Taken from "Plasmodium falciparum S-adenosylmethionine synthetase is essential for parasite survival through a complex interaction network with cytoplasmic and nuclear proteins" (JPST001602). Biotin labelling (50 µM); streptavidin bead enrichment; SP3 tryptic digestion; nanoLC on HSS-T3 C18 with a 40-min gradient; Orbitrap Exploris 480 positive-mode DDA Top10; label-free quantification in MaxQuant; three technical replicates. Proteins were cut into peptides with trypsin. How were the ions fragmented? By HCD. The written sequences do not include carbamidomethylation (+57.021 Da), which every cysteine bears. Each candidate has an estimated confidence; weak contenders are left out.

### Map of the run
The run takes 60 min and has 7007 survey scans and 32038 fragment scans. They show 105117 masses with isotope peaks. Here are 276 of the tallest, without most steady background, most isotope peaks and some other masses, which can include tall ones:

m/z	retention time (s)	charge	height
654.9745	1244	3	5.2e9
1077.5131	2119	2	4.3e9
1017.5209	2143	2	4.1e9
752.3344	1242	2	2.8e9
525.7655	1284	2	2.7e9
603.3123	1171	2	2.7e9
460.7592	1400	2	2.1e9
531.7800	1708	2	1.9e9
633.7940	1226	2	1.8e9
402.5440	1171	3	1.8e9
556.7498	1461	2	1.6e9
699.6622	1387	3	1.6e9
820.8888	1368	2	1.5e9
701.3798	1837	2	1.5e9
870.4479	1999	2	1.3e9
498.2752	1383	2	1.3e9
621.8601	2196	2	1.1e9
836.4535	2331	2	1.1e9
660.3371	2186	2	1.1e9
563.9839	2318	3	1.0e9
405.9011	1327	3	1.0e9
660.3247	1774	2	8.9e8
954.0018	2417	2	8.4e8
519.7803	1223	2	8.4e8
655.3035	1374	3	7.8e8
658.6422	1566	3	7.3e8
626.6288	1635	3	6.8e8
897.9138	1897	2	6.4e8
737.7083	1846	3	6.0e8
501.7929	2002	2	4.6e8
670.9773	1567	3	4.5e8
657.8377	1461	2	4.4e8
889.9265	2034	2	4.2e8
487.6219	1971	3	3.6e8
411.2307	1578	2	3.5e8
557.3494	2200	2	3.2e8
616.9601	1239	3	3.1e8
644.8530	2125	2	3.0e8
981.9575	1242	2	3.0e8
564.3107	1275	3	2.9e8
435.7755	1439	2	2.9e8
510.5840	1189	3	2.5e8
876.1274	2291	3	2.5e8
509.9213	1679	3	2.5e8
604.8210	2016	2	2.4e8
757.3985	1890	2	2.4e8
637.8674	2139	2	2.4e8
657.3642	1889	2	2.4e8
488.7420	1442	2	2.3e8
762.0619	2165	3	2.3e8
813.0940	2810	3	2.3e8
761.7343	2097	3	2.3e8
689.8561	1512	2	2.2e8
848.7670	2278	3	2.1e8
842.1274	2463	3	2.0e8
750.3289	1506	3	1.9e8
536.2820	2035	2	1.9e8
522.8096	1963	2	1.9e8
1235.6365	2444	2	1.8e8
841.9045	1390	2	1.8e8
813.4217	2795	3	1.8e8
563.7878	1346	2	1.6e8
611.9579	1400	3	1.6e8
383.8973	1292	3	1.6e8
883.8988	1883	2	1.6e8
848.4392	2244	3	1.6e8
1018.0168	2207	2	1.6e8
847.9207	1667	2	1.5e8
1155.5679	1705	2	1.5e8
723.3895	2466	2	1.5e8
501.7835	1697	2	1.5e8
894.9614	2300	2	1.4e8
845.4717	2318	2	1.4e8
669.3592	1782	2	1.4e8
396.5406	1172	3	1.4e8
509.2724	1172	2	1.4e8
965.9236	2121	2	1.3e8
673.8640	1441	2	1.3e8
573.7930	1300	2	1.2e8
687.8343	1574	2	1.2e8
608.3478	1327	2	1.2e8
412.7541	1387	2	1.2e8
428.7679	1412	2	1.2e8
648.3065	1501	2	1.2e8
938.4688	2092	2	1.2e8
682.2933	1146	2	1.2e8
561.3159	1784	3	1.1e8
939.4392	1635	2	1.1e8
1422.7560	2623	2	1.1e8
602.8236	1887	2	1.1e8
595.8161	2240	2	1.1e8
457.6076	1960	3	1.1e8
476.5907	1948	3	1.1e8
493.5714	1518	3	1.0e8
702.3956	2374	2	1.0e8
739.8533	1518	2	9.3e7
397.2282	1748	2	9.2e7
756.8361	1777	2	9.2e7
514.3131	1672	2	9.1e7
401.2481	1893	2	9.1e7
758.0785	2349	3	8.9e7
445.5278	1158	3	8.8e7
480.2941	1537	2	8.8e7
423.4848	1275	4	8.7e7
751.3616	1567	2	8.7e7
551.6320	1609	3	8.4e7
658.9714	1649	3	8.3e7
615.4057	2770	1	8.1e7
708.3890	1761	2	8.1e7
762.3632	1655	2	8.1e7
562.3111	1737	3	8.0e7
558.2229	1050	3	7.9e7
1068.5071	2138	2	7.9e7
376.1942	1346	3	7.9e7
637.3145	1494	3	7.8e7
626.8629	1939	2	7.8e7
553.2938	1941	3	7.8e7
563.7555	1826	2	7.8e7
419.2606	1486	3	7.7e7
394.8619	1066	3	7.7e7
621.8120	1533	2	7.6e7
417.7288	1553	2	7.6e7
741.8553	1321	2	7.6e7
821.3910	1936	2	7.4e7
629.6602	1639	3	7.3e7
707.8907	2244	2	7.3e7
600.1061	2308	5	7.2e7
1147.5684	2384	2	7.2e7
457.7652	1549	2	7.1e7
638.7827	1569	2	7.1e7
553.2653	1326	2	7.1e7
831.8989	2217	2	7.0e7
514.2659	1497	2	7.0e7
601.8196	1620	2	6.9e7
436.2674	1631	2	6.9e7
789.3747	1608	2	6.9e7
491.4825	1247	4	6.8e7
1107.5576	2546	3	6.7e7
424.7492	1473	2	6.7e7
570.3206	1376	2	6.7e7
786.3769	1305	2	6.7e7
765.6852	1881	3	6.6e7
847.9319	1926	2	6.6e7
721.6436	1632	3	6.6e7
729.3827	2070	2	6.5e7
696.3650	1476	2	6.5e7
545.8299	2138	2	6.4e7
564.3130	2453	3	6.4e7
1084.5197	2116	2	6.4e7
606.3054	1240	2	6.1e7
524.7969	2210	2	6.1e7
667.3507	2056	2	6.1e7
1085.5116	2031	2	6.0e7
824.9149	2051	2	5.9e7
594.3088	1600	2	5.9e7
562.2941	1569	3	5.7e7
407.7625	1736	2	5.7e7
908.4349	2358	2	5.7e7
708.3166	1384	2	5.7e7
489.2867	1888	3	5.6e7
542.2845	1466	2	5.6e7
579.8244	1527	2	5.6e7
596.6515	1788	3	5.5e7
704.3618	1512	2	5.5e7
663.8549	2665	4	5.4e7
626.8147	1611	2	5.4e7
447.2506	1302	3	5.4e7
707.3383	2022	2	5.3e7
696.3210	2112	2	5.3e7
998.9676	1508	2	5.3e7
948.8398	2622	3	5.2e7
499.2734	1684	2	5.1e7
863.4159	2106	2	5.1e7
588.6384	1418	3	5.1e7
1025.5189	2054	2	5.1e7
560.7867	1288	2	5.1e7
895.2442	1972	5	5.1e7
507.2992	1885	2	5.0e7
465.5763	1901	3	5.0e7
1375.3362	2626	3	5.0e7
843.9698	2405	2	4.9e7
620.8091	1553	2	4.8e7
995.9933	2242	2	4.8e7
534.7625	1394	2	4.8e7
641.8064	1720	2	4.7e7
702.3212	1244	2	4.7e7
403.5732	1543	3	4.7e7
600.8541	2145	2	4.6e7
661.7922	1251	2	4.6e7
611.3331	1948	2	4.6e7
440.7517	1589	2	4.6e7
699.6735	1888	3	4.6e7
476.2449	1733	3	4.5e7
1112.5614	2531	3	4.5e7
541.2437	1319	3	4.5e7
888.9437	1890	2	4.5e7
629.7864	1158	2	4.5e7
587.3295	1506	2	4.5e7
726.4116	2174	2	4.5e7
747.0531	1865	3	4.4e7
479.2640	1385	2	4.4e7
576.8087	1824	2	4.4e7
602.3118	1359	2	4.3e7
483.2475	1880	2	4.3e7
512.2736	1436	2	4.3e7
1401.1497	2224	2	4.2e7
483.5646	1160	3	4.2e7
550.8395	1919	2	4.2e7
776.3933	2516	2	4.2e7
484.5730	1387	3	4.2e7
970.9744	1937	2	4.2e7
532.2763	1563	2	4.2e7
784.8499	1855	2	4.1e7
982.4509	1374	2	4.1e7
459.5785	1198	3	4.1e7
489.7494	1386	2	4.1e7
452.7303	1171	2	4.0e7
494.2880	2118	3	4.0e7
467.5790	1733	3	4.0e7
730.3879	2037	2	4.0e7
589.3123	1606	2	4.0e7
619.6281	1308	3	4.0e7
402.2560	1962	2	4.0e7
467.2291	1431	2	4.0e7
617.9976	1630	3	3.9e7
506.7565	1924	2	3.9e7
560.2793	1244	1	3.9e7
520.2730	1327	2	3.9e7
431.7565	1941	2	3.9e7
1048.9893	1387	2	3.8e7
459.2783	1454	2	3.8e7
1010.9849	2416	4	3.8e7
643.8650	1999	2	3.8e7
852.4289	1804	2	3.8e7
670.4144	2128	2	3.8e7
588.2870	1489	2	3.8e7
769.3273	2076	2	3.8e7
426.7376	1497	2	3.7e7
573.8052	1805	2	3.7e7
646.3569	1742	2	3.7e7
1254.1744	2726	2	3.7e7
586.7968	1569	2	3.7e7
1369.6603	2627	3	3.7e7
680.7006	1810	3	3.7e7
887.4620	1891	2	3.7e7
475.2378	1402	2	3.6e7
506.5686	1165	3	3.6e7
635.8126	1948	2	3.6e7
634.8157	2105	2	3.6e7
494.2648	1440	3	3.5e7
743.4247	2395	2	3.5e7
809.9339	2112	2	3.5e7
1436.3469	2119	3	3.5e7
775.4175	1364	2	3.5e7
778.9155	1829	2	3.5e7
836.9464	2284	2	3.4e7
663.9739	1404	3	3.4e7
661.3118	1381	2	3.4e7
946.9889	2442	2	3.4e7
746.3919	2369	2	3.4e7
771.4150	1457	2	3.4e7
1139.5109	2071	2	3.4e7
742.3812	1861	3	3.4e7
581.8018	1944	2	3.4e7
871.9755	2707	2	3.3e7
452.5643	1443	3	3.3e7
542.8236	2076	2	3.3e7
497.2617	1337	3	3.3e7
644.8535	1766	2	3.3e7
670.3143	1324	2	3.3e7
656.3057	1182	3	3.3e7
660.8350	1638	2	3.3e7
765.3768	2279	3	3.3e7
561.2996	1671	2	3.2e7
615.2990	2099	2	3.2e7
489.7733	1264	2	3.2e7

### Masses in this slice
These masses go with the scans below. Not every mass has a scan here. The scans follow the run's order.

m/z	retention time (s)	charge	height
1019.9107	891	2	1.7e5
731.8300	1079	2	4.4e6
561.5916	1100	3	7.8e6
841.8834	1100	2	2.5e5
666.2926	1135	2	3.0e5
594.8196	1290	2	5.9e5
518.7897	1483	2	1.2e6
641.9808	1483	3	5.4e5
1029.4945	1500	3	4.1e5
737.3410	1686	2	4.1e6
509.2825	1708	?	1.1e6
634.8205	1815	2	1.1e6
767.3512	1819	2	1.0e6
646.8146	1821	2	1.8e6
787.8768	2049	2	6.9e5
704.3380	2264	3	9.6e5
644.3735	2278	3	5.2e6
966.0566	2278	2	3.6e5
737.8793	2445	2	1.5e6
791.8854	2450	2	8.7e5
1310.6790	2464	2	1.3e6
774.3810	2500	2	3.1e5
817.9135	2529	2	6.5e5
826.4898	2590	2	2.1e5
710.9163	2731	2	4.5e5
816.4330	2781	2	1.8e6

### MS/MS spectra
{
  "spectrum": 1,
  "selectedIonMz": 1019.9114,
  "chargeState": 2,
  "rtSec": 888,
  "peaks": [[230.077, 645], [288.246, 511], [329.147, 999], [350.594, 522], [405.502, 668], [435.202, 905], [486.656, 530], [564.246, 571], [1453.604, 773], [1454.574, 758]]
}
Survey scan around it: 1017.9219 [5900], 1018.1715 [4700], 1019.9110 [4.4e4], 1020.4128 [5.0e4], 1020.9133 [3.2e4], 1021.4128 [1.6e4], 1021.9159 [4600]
Fragment matches:
329.15 → b3
435.20 → y4
230.08 → b2
564.25 → y5
Sequence: NDVQEGSCENDVQEGACK
Probability: 60%
Alternative assignments: none of these 40%

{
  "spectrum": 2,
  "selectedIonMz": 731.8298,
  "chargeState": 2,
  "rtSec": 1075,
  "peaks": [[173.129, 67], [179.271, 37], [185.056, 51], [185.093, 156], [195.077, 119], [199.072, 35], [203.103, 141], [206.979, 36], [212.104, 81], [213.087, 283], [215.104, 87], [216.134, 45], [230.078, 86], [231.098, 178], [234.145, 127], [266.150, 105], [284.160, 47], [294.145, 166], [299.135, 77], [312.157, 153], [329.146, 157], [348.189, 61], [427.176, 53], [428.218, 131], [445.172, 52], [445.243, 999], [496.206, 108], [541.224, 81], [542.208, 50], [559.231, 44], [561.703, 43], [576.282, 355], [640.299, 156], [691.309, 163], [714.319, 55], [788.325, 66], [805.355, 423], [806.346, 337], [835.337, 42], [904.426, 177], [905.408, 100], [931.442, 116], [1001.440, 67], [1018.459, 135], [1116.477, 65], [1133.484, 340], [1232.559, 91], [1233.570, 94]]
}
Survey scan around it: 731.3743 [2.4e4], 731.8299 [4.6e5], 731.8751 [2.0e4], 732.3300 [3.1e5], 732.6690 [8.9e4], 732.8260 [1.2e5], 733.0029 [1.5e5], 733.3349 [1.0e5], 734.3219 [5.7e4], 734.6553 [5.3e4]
Fragment matches:
445.24 → y4
805.36 → y7
576.28 → y5
1133.48 → y10
213.09 → b2-H2O
231.10 → b2
904.43 → y8
691.31 → y6
329.15 → int VDN
640.30 → b6-H2O
312.16 → b3-H2O
203.10 → a2
1018.46 → y9
428.22 → y4-NH3
234.15 → y2
1233.57 → y11 isotope
1232.56 → y11
215.10 → int VD
230.08 → int DN
541.22 → b5-H2O
212.10 → int PN
299.14 → int PNS
1001.44 → y9-NH3
788.33 → y7-NH3
1116.48 → y10-NH3
348.19 → y3
427.18 → b4-H2O
542.21 → b5-NH3
216.13 → y2-H2O
559.23 → b5
Sequence: ETVDNVNDMPNSK
Probability: 99%

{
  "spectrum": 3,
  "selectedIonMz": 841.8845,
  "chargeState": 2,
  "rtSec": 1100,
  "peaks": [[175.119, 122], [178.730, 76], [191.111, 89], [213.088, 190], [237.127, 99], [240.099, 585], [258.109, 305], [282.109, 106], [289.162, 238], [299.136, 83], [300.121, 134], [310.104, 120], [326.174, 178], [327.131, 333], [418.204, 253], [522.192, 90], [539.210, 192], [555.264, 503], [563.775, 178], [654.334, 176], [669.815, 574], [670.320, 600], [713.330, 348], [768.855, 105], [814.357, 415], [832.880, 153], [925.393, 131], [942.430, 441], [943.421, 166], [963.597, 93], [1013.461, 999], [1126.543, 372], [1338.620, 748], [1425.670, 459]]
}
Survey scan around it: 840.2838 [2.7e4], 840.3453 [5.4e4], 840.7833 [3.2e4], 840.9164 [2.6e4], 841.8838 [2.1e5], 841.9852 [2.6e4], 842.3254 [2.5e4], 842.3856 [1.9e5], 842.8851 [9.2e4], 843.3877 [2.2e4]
Fragment matches:
1013.46 → y8
1338.62 → y11
670.32 → y11 2+ isotope
240.10 → b2-H2O
669.82 → y11 2+
555.26 → y4
942.43 → y7
814.36 → y6
1126.54 → y9
713.33 → y12 2+
327.13 → b3-H2O
258.11 → b2
418.20 → y3
289.16 → y2
539.21 → b5-H2O
213.09 → int PD
326.17 → int PDI
563.78 → y9 2+
654.33 → y5
832.88 → prec-H2O 2+
300.12 → int SPD
925.39 → y7-NH3
175.12 → y1
282.11 → int SPD-H2O
Sequence: EQSPDIAQCVHENR
Probability: 99%

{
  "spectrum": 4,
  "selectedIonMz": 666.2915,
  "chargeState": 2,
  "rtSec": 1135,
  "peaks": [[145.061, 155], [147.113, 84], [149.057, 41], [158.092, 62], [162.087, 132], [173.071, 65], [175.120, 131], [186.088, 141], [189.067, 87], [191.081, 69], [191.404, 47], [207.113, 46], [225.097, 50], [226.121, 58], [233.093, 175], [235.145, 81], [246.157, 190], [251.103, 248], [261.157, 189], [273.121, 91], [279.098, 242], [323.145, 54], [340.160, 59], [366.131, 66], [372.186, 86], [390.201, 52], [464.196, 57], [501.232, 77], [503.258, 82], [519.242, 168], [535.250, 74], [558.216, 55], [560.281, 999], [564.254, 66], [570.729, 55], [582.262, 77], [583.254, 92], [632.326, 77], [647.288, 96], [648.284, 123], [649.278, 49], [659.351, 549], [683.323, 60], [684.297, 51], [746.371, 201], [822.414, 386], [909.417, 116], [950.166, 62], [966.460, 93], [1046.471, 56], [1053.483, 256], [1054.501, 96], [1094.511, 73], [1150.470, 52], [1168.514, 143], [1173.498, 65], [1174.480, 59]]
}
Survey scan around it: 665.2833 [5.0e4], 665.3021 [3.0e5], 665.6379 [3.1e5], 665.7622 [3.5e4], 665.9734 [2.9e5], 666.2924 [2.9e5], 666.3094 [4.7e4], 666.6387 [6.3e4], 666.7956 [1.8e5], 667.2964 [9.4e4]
Fragment matches:
1053.48 → y9
251.10 → a2
279.10 → b2
746.37 → y6
261.16 → y2
519.24 → y4
1168.51 → y10
966.46 → y8
372.19 → y3-H2O
147.11 → y1
501.23 → y4-H2O
632.33 → y5
366.13 → b3
390.20 → y3
Sequence: YDSGYNLEENK
Probability: 99%

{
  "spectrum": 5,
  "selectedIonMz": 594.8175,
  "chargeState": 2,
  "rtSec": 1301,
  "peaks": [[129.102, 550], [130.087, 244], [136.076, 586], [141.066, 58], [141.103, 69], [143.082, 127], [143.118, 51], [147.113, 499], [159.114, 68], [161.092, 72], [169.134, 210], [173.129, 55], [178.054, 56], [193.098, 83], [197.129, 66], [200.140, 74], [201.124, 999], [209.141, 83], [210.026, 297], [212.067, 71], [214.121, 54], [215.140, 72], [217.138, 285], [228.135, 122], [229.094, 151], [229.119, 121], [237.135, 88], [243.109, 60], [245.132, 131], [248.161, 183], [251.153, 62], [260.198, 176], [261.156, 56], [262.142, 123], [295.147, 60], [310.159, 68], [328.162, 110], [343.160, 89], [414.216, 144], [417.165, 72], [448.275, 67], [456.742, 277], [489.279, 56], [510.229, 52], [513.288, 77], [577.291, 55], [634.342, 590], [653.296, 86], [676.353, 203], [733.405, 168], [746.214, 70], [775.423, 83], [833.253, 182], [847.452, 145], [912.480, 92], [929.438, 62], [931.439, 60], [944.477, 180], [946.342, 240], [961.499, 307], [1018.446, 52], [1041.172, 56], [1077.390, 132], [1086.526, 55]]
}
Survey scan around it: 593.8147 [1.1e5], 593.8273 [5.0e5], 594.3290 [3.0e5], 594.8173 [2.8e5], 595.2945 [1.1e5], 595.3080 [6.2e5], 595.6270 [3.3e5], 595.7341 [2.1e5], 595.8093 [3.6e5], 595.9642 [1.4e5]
Fragment matches:
136.08 → Imm-Y
129.10 → y1-H2O
147.11 → y1
456.74 → y8 2+
130.09 → y1-NH3
676.35 → y6
260.20 → y2
414.22 → b3
912.48 → y8
775.42 → y7
513.29 → b4
417.17 → int SAEE
929.44 → b8
Sequence: YIHVSAEEIK
Probability: 98%

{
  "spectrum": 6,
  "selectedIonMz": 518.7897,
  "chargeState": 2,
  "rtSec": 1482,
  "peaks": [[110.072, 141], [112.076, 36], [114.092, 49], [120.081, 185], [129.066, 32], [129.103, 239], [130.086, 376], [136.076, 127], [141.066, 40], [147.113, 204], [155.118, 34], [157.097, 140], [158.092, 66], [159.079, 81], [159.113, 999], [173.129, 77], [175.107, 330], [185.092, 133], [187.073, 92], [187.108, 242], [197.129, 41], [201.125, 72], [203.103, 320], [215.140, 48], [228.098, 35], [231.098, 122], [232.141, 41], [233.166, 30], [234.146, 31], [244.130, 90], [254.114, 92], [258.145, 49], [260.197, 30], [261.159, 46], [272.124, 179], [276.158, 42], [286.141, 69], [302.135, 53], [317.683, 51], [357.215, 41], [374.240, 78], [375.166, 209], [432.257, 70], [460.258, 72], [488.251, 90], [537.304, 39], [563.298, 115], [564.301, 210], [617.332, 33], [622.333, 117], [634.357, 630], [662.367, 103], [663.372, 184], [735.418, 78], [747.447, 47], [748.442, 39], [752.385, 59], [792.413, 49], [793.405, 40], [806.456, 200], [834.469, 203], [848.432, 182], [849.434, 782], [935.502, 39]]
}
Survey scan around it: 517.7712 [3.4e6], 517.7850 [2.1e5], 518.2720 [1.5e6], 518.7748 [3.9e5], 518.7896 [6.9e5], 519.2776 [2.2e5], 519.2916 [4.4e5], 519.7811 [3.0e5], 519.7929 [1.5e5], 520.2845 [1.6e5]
Fragment matches:
634.36 → y5
130.09 → y1-NH3
175.11 → a2
203.10 → b2
129.10 → y1-H2O
375.17 → int PYN
147.11 → y1
834.47 → y7
272.12 → b3-H2O
185.09 → b2-H2O
136.08 → Imm-Y
488.25 → int LPYN
374.24 → y3
317.68 → y5 2+
747.45 → y6
357.22 → y3-NH3
537.30 → y4
617.33 → y5-NH3
260.20 → y2
Sequence: TTSLPYNIK
Probability: 99%
Apparently also in the isolation window: TEALTQAFR, 2+, precursor 518.78. Ions: b2 231.10, b3 302.14, y5 622.33, y6 735.42, y7 806.46, y8 935.50

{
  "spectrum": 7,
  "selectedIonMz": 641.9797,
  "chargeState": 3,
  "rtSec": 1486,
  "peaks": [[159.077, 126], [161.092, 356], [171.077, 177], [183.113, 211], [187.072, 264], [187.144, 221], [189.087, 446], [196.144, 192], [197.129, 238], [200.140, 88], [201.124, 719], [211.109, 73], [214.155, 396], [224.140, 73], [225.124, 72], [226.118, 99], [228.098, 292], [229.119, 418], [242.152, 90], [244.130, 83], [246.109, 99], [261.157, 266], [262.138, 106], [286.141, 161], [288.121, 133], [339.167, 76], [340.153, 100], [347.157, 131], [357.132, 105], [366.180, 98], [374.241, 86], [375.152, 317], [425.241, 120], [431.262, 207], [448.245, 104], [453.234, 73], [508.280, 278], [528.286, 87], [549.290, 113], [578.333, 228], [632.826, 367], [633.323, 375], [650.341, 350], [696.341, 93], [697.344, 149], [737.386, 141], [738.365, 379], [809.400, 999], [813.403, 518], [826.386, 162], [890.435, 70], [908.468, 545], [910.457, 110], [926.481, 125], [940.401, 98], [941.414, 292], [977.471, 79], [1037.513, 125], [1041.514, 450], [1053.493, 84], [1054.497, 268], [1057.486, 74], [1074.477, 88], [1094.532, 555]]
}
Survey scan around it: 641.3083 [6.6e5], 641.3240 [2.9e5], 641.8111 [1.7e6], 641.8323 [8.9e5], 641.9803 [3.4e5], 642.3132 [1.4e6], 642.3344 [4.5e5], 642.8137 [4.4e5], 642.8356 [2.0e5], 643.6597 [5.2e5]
Fragment matches:
633.32 → y5-NH3
650.34 → y5
737.39 → y6
1074.48 → b9
Sequence: LKSDENEEELSFVEQK
Probability: 60%
Alternative assignments: none of these 40%
Apparently also in the isolation window: STGEVACFGLNK, 2+, precursor 641.81. Ions: b2 189.09, b3 246.11, y2 261.16, y3 374.24, b4 375.15, y4 431.26, y5 578.33, y6 738.37, y7 809.40, y8 908.47, y9 1037.51, y10 1094.53

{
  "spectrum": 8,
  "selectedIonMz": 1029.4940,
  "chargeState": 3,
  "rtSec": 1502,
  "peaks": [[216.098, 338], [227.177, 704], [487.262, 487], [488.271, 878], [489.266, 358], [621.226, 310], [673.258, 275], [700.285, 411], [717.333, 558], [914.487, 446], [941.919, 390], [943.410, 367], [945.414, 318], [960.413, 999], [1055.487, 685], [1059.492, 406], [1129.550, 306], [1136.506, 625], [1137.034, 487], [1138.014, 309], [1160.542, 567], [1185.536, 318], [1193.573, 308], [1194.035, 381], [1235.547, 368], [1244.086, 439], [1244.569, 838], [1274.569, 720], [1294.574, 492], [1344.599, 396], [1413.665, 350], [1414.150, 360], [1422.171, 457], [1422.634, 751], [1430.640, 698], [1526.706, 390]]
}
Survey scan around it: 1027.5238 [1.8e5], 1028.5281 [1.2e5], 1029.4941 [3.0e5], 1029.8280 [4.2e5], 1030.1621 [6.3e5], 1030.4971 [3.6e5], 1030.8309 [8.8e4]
Fragment matches:
960.41 → y8
1274.57 → y11
227.18 → b2
1430.64 → y25 2+
1136.51 → y19 2+
1160.54 → y10
717.33 → y6
1294.57 → y22 2+
1244.09 → y21 2+
1059.49 → y9
1235.55 → y21-NH3 2+
943.41 → y8-NH3
1413.67 → b25 2+
Sequence: LIGTNTTNYNLDIQNHNTVNENNNNNK
Probability: 90%

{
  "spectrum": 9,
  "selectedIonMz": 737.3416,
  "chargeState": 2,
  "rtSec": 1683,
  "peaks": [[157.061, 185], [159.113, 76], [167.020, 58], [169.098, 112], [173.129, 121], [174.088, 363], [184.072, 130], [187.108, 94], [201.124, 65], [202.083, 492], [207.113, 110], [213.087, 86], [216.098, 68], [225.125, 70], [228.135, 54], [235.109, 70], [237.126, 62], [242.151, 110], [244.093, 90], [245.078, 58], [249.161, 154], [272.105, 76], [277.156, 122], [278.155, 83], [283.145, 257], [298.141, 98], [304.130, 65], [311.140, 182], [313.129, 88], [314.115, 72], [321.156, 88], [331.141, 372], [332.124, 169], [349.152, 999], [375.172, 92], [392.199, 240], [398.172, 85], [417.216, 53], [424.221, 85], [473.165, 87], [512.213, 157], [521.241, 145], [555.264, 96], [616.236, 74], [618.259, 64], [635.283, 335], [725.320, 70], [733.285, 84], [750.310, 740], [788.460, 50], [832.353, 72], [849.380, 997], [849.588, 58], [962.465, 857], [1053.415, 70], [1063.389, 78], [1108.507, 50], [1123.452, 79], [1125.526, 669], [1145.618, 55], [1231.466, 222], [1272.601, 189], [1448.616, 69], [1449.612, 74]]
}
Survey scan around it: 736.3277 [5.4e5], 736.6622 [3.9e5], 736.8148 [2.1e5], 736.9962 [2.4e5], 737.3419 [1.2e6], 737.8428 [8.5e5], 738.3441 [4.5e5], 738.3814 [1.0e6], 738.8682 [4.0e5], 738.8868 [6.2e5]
Fragment matches:
349.15 → b3
849.38 → y7
962.47 → y8
750.31 → y6
1125.53 → y9
202.08 → b2
331.14 → b3-H2O
174.09 → a2
635.28 → y5
283.15 → int FY-CO
392.20 → y3
1272.60 → y10
311.14 → int FY
332.12 → b3-NH3
512.21 → b4
249.16 → int YL-CO
521.24 → y4
184.07 → b2-H2O
277.16 → int YL
207.11 → int SF-CO
375.17 → y3-NH3
244.09 → int NE
321.16 → a3
473.17 → int DNEN
398.17 → int SFY
733.29 → y6-NH3
278.16 → y2
832.35 → y7-NH3
235.11 → int SF
216.10 → int NE-CO
618.26 → y5-NH3
1108.51 → y9-NH3
Sequence: NSFYLVDNENMK
Probability: 99%

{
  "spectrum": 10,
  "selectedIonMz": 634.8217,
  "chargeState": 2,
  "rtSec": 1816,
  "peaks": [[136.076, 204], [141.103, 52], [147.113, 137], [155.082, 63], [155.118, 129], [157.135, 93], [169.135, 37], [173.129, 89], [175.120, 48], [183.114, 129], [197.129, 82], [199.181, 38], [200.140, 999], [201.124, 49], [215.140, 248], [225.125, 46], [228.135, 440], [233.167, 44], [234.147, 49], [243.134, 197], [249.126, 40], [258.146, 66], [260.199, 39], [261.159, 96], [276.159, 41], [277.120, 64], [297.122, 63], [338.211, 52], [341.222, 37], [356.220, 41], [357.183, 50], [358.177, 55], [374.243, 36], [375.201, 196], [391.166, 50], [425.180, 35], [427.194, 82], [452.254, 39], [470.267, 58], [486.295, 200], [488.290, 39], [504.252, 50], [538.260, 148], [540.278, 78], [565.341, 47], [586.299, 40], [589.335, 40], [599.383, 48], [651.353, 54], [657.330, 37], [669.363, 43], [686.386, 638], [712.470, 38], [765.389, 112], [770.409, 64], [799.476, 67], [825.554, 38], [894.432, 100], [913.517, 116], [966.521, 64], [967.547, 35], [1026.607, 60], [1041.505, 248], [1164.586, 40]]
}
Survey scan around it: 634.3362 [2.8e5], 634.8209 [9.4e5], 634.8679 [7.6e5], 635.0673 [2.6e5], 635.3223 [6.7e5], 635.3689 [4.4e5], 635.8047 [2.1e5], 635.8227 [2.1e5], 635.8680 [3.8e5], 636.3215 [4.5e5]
Fragment matches:
200.14 → a2
228.14 → b2
1041.51 → y8
136.08 → Imm-Y
375.20 → b3
538.26 → y4
147.11 → y1
765.39 → y6
894.43 → b7
261.16 → y2
277.12 → int FE
358.18 → b3-NH3
651.35 → y5
504.25 → b4
249.13 → int FE-CO
Sequence: NIFENLYNNK
Probability: 99%
Apparently also in the isolation window: ELLNIPTNNIK, 2+, precursor 634.87. Ions: b2 243.13, y2 260.20, b3 356.22, y3 374.24, y5 589.34, y6 686.39, y8 913.52

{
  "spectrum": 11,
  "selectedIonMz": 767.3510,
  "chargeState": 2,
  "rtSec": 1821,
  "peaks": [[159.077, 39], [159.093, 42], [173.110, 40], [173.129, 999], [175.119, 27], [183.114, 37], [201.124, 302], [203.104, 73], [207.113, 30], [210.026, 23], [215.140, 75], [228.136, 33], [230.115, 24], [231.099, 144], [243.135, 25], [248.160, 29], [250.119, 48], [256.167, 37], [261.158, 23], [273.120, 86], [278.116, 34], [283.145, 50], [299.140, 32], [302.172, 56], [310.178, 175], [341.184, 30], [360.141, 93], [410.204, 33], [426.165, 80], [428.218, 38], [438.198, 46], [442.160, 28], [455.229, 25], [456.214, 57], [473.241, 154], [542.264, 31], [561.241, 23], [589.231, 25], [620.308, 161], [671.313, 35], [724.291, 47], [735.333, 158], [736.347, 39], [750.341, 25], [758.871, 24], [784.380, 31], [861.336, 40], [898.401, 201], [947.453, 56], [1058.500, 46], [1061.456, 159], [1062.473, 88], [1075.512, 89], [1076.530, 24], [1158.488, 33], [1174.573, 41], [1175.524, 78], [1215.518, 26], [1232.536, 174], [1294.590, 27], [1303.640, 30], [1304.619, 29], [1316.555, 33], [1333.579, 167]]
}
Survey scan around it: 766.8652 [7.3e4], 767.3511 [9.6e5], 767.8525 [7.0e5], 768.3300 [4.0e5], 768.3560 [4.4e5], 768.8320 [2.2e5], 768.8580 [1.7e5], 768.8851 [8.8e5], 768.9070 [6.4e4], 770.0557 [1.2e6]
Fragment matches:
173.13 → a2
201.12 → b2
898.40 → y6
310.18 → y2
1232.54 → y9
1333.58 → y10
620.31 → y4
1061.46 → b9
735.33 → y5
473.24 → b5
273.12 → int TGN
426.17 → int YDF
1175.52 → y8
215.14 → int LT
456.21 → b5-NH3
302.17 → b3
250.12 → int NY-CO
159.08 → int TG
183.11 → b2-H2O
278.12 → int NY
1316.56 → y10-NH3
1158.49 → y8-NH3
341.18 → b4-H2O
442.16 → int YYD
1215.52 → y9-NH3
589.23 → int YYDF
455.23 → b5-H2O
Sequence: SLTGNYYDFYYK
Probability: 99%

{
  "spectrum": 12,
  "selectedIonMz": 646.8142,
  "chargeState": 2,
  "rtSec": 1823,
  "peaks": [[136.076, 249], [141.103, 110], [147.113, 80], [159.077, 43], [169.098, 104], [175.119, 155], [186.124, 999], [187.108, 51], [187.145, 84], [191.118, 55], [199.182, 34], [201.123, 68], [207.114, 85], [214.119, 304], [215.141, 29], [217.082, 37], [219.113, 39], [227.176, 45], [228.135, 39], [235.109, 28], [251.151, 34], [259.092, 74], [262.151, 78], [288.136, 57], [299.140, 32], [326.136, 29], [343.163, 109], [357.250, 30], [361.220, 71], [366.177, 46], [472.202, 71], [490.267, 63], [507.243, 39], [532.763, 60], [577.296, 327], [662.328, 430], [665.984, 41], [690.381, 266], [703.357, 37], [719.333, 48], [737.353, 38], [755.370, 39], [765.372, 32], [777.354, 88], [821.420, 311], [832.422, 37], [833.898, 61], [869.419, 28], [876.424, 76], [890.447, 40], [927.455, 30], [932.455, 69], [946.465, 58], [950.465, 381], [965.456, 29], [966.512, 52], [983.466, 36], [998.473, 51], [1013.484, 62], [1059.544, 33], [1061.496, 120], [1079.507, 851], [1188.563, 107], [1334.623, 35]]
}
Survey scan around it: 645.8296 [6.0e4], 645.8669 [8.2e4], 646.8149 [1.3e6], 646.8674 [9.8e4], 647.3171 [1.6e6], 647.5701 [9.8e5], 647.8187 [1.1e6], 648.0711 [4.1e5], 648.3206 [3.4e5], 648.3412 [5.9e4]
Fragment matches:
186.12 → a2
1079.51 → y9
950.47 → y8
577.30 → y5
821.42 → y7
214.12 → b2
690.38 → y6
175.12 → y1
1061.50 → y9-H2O
343.16 → b3
169.10 → int VS-H2O
262.15 → y2
259.09 → int EE
361.22 → y3
472.20 → b4
932.46 → y8-H2O
201.12 → int LS
490.27 → y4
187.11 → int VS
217.08 → int SE
326.14 → b3-NH3
Sequence: NVEEMLSEVSR
Probability: 99%

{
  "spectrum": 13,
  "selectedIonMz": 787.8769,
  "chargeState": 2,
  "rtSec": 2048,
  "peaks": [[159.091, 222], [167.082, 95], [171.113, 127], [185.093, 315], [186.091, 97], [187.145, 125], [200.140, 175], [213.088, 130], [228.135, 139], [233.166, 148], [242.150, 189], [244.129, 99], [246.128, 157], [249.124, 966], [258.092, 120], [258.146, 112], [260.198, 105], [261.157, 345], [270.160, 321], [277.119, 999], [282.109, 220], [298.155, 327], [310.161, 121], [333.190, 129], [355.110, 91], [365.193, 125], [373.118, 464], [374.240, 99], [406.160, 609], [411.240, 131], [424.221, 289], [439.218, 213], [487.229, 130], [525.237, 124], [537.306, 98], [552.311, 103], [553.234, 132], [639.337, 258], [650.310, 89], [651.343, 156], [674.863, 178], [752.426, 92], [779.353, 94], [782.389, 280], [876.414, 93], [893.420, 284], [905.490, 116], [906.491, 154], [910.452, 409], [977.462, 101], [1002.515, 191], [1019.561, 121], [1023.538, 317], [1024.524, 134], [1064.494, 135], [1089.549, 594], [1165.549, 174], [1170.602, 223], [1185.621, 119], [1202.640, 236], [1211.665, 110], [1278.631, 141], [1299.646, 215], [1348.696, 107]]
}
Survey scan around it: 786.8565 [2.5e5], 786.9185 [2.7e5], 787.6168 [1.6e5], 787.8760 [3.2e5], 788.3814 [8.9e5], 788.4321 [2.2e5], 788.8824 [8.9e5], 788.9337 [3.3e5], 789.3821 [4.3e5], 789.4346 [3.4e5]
Fragment matches:
1089.55 → y9
373.12 → b3
185.09 → a2
639.34 → y5
1202.64 → y10
439.22 → y3
1002.52 → y8
213.09 → b2
1185.62 → y10-NH3
258.15 → y2-H2O
552.31 → y4
779.35 → prec-NH3 2+
752.43 → y6
355.11 → b3-H2O
Sequence: DPCLSSYISLYEK
Probability: 99%

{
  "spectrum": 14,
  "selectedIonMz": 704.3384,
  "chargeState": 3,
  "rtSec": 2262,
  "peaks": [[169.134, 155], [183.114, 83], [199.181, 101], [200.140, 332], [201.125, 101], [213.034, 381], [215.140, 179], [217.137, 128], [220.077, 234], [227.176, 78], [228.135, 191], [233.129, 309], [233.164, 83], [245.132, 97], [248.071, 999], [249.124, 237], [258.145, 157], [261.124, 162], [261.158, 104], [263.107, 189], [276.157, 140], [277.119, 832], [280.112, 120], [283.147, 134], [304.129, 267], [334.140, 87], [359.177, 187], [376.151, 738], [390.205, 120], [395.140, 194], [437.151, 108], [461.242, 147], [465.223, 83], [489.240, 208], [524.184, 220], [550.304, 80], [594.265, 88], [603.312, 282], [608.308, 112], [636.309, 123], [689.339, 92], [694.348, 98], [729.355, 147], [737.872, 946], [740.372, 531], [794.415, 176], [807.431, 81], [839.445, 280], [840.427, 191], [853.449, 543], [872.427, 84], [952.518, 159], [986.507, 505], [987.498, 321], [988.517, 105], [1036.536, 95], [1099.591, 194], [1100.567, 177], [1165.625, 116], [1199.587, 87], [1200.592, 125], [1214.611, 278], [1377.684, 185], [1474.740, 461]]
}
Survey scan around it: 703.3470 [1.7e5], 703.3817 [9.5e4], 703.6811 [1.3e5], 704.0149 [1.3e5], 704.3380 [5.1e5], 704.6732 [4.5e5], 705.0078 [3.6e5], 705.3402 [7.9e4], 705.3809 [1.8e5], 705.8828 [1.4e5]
Fragment matches:
248.07 → b2
737.87 → y12 2+
277.12 → int FE
376.15 → int PYD
740.37 → y6
986.51 → y8
1474.74 → y12
233.13 → int PY-CO
603.31 → y5
839.45 → y7
1214.61 → y10
249.12 → int FE-CO
220.08 → a2
524.18 → b4
489.24 → int IPYD
1099.59 → y9
395.14 → b3
1377.68 → y11
794.42 → y13 2+
261.12 → int PY
258.15 → y2-H2O
729.36 → y12-NH3 2+
276.16 → y2
636.31 → int PYDIF
390.21 → int FEI
437.15 → int CFE
689.34 → y11 2+
465.22 → int VHNN
550.30 → y9 2+
Sequence: SCFEIPYDIFVHNNVEK
Probability: 99%

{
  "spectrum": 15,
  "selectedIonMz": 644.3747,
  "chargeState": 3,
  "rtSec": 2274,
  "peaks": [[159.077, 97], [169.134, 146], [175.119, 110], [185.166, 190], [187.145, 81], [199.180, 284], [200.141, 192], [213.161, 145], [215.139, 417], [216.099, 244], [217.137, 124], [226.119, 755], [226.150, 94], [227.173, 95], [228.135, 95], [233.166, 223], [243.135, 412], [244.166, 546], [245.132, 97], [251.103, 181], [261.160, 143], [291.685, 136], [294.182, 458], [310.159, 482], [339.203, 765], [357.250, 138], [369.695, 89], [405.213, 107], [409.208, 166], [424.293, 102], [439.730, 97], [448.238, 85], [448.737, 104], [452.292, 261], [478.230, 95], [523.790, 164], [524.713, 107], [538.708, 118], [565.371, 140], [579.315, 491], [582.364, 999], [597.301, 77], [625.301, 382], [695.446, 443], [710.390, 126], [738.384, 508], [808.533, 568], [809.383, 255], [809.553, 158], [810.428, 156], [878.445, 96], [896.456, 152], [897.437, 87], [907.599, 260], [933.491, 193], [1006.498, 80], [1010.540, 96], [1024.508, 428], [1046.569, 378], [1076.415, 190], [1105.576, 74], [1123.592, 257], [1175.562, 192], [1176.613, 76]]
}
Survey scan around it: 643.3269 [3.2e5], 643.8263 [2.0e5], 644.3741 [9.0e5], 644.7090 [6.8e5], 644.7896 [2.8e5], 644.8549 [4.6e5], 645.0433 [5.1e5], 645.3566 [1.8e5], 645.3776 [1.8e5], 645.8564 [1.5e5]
Fragment matches:
582.36 → y5
339.20 → int LPQ
808.53 → y7
244.17 → y2
738.38 → b6
695.45 → y6
1024.51 → b9
625.30 → b5
907.60 → y8
1123.59 → b10
896.46 → b8
357.25 → y3
291.69 → y5 2+
710.39 → a6
405.21 → b7 2+
448.74 → b8 2+
439.73 → b8-H2O 2+
878.45 → b8-H2O
478.23 → b4
369.70 → b6 2+
1006.50 → b9-H2O
597.30 → a5
1105.58 → b10-H2O
Sequence: KYDAFLASQVILPQIPK
Probability: 99%

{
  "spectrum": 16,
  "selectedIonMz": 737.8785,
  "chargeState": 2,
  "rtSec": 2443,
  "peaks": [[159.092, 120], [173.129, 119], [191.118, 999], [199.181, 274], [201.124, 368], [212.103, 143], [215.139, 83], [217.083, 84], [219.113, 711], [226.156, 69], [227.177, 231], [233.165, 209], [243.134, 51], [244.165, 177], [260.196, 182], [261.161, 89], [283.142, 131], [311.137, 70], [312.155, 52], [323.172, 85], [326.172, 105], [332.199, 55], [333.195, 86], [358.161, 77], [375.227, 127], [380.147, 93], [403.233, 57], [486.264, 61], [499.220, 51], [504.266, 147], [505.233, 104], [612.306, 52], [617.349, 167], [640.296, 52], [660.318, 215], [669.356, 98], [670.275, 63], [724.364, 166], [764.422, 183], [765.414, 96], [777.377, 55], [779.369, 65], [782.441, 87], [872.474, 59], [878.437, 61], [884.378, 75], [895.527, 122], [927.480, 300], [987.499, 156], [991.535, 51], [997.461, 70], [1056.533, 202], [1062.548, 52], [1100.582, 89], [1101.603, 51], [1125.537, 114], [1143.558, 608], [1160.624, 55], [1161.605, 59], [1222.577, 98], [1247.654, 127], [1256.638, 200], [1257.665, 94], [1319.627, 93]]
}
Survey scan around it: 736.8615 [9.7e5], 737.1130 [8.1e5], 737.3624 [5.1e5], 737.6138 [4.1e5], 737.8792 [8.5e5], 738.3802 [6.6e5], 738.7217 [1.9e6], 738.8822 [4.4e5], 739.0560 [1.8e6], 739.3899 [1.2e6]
Fragment matches:
191.12 → a2
219.11 → b2
1143.56 → y9
201.12 → int LS
927.48 → y7
233.17 → int FL-CO
1056.53 → y8
1256.64 → y10
764.42 → y6
260.20 → y2
617.35 → y5
504.27 → y4
283.14 → int YF-CO
375.23 → y3
173.13 → int LS-CO
1125.54 → y9-H2O
505.23 → int FLED
380.15 → int SEY
261.16 → int FL
217.08 → int SE
215.14 → int LE-CO
358.16 → int LED
311.14 → int YF
486.26 → y4-H2O
332.20 → b3
243.13 → int LE
Sequence: AFLSEYFLEDIK
Probability: 99%
Apparently also in the isolation window: KTNPLDLLPPSNFSLDEWK, 3+, precursor 738.72. Ions: y2 333.20, b6 669.36, y6 777.38, b7 782.44, b8 895.53, y10 1222.58, y11 1319.63

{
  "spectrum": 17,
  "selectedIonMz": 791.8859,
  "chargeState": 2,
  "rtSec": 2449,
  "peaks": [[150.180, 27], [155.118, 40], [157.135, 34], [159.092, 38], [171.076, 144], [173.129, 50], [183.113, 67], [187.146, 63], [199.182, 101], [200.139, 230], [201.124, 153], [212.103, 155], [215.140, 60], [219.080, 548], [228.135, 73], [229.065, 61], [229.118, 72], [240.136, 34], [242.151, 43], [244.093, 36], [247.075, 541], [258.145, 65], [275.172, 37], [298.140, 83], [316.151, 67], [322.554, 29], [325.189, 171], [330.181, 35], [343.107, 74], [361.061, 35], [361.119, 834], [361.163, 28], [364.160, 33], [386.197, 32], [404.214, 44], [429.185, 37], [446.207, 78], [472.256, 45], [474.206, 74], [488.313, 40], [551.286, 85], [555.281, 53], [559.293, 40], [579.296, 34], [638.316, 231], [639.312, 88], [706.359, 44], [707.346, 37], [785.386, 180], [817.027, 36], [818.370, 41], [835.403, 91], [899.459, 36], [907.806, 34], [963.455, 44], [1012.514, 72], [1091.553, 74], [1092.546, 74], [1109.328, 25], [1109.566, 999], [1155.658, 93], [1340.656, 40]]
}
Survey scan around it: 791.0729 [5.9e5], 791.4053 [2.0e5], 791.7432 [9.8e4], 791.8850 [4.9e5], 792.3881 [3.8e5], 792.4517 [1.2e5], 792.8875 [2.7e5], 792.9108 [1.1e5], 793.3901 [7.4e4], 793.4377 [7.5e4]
Fragment matches:
1109.57 → y9
361.12 → b3
219.08 → a2
247.08 → b2
638.32 → y5
200.14 → int NI-CO
785.39 → y6
325.19 → int NIP
212.10 → int PN
551.29 → y4
446.21 → a4
343.11 → b3-H2O
1092.55 → y9-NH3
1091.55 → y9-H2O
474.21 → b4
228.14 → int NI
1012.51 → y8
258.15 → y2-NH3
229.07 → b2-H2O
555.28 → y9 2+
472.26 → int PNIF
706.36 → int PNIFSF
404.21 → y3
559.29 → int PNIFS
275.17 → y2
Sequence: DMNIPNIFSFEQK
Probability: 99%

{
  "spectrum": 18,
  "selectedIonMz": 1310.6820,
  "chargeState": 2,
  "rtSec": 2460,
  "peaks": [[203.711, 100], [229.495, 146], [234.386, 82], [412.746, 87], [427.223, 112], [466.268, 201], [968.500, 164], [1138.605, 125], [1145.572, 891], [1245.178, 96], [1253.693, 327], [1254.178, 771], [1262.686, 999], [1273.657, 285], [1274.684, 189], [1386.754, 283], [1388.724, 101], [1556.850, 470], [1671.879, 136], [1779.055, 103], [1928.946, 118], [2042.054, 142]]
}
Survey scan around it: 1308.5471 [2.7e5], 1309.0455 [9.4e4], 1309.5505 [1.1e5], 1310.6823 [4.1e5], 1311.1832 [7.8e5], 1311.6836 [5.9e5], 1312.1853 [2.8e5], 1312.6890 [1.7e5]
Fragment matches: -
Sequence: unassigned

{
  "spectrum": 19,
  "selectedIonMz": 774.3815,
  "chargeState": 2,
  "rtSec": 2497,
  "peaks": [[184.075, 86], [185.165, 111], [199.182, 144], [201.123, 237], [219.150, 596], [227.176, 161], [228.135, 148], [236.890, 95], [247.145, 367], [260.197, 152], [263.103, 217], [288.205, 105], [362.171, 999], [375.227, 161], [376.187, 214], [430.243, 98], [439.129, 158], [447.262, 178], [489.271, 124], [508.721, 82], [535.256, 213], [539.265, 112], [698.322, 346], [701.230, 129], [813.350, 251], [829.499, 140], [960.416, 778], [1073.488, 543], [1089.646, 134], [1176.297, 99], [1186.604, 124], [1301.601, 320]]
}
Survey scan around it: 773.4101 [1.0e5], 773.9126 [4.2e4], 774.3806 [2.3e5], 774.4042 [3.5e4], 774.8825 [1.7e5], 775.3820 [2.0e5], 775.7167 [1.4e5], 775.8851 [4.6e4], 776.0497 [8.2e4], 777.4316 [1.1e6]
Fragment matches:
362.17 → b3
960.42 → y7
219.15 → a2
1073.49 → y8
247.15 → b2
698.32 → y5
1301.60 → y10
813.35 → y6
263.10 → int FD
376.19 → int FDI
535.26 → y4
375.23 → y3
227.18 → int IL
439.13 → int DYC
260.20 → y2
199.18 → int IL-CO
489.27 → int FDIL
1186.60 → y9
Sequence: VFDILFDYCDIK
Probability: 99%

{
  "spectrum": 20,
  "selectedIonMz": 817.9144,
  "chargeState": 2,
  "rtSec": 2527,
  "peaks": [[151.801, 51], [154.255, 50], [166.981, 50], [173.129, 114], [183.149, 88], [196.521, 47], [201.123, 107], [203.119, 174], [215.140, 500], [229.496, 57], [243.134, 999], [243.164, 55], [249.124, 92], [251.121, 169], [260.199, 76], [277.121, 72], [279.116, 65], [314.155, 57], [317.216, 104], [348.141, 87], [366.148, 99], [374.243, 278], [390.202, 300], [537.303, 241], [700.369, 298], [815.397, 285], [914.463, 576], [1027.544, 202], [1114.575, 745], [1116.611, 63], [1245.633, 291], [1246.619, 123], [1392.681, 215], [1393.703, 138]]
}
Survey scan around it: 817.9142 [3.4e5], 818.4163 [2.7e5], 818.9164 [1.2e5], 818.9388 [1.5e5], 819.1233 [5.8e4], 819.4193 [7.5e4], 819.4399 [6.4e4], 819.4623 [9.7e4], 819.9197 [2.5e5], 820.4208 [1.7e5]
Fragment matches:
243.13 → b2
1114.58 → y10
914.46 → y8
215.14 → a2
390.20 → b3
700.37 → y6
1245.63 → y11
815.40 → y7
374.24 → y4
537.30 → y5
1392.68 → y12
1027.54 → y9
251.12 → int FM-CO
173.13 → int SI-CO
201.12 → int SI
317.22 → y3
366.15 → int FMS
249.12 → int EF-CO
348.14 → int FMS-H2O
260.20 → y2
277.12 → int EF
279.12 → int FM
Sequence: IEFMSIVDYYGGLK
Probability: 99%

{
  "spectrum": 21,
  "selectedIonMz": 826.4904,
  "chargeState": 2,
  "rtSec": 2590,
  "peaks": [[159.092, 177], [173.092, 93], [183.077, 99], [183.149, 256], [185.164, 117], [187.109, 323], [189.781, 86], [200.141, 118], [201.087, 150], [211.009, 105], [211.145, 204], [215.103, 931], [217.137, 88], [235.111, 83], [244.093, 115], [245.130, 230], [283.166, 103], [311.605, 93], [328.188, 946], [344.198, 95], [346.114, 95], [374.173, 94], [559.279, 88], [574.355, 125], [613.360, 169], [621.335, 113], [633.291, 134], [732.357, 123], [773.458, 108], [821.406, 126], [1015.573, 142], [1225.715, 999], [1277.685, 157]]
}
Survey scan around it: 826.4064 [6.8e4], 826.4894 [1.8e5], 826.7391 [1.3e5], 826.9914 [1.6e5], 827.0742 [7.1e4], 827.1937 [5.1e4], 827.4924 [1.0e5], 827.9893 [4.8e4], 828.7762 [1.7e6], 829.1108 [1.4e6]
Fragment matches:
1225.72 → y11
328.19 → b3
215.10 → b2
187.11 → a2
183.15 → int PL-CO
211.15 → int PL
613.36 → y11 2+
1015.57 → y9
574.36 → y5
773.46 → y7
Sequence: DVLVPLLEQASINIK
Probability: 90%

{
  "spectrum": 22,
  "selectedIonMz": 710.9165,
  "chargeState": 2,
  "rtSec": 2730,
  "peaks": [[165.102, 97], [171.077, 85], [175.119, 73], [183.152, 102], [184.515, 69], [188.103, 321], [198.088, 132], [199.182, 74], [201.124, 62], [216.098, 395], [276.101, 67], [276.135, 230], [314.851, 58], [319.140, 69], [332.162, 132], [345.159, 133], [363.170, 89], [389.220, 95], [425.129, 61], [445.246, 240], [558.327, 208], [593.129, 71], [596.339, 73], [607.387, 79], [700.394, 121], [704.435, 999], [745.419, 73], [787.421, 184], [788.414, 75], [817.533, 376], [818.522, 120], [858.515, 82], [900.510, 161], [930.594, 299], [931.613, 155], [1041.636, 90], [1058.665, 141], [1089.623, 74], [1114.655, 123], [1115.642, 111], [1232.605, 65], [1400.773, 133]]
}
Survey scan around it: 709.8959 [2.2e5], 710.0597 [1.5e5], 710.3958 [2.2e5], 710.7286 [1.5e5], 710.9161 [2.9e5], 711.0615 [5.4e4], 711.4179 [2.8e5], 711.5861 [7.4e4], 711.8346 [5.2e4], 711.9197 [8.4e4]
Fragment matches:
704.44 → y6
216.10 → b2
817.53 → y7
188.10 → a2
930.59 → y8
445.25 → int IPSF
276.14 → int FQ
558.33 → int PSFLL
1058.67 → y9
345.16 → b3-H2O
332.16 → int PSF
198.09 → b2-H2O
389.22 → int FQL
1041.64 → y9-NH3
363.17 → b3
607.39 → y5
Sequence: NTFQLIPSFLLK
Probability: 99%

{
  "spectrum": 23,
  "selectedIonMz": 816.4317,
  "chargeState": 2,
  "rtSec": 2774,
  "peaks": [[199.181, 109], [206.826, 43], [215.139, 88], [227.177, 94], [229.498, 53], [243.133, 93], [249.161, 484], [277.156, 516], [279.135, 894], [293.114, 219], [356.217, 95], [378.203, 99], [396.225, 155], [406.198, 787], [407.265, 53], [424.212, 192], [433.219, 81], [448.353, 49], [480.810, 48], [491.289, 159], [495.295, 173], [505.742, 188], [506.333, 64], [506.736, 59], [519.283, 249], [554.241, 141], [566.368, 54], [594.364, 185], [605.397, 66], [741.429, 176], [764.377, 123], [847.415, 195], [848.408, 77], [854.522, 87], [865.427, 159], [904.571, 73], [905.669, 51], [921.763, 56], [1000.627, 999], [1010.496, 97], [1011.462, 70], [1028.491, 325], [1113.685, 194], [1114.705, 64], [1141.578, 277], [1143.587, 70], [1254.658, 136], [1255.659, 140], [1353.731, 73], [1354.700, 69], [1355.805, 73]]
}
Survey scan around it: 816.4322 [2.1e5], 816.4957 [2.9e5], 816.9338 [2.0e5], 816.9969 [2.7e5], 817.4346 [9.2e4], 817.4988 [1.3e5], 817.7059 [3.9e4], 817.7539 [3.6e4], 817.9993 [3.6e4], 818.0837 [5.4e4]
Fragment matches:
279.14 → y2
1028.49 → b9
1141.58 → b10
847.42 → b8-H2O
424.21 → b8-H2O 2+
505.74 → b9-H2O 2+
491.29 → y4
865.43 → b8
554.24 → b5
1255.66 → b11 isotope
1254.66 → b11
764.38 → b7
378.20 → y3
433.22 → b8 2+
1353.73 → b12
Sequence: HGMDLPLTYIIVPY
Probability: 99%

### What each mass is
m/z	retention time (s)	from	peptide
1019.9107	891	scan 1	NDVQEGSCENDVQEGACK (uncertain)
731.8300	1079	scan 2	ETVDNVNDMPNSK
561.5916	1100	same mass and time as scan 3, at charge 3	EQSPDIAQCVHENR
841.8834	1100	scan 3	EQSPDIAQCVHENR
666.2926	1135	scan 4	YDSGYNLEENK
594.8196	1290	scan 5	YIHVSAEEIK
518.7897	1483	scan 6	TTSLPYNIK
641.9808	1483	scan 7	LKSDENEEELSFVEQK (uncertain)
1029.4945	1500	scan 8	LIGTNTTNYNLDIQNHNTVNENNNNNK
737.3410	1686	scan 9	NSFYLVDNENMK
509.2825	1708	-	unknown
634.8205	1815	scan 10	NIFENLYNNK
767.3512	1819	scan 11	SLTGNYYDFYYK
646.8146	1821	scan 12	NVEEMLSEVSR
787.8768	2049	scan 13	DPCLSSYISLYEK
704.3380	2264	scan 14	SCFEIPYDIFVHNNVEK
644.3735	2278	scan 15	KYDAFLASQVILPQIPK
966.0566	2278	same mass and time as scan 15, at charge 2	KYDAFLASQVILPQIPK
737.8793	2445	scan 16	AFLSEYFLEDIK
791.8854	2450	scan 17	DMNIPNIFSFEQK
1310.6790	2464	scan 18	unknown
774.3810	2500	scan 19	VFDILFDYCDIK
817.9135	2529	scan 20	IEFMSIVDYYGGLK
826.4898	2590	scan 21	DVLVPLLEQASINIK
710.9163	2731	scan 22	NTFQLIPSFLLK
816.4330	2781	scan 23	HGMDLPLTYIIVPY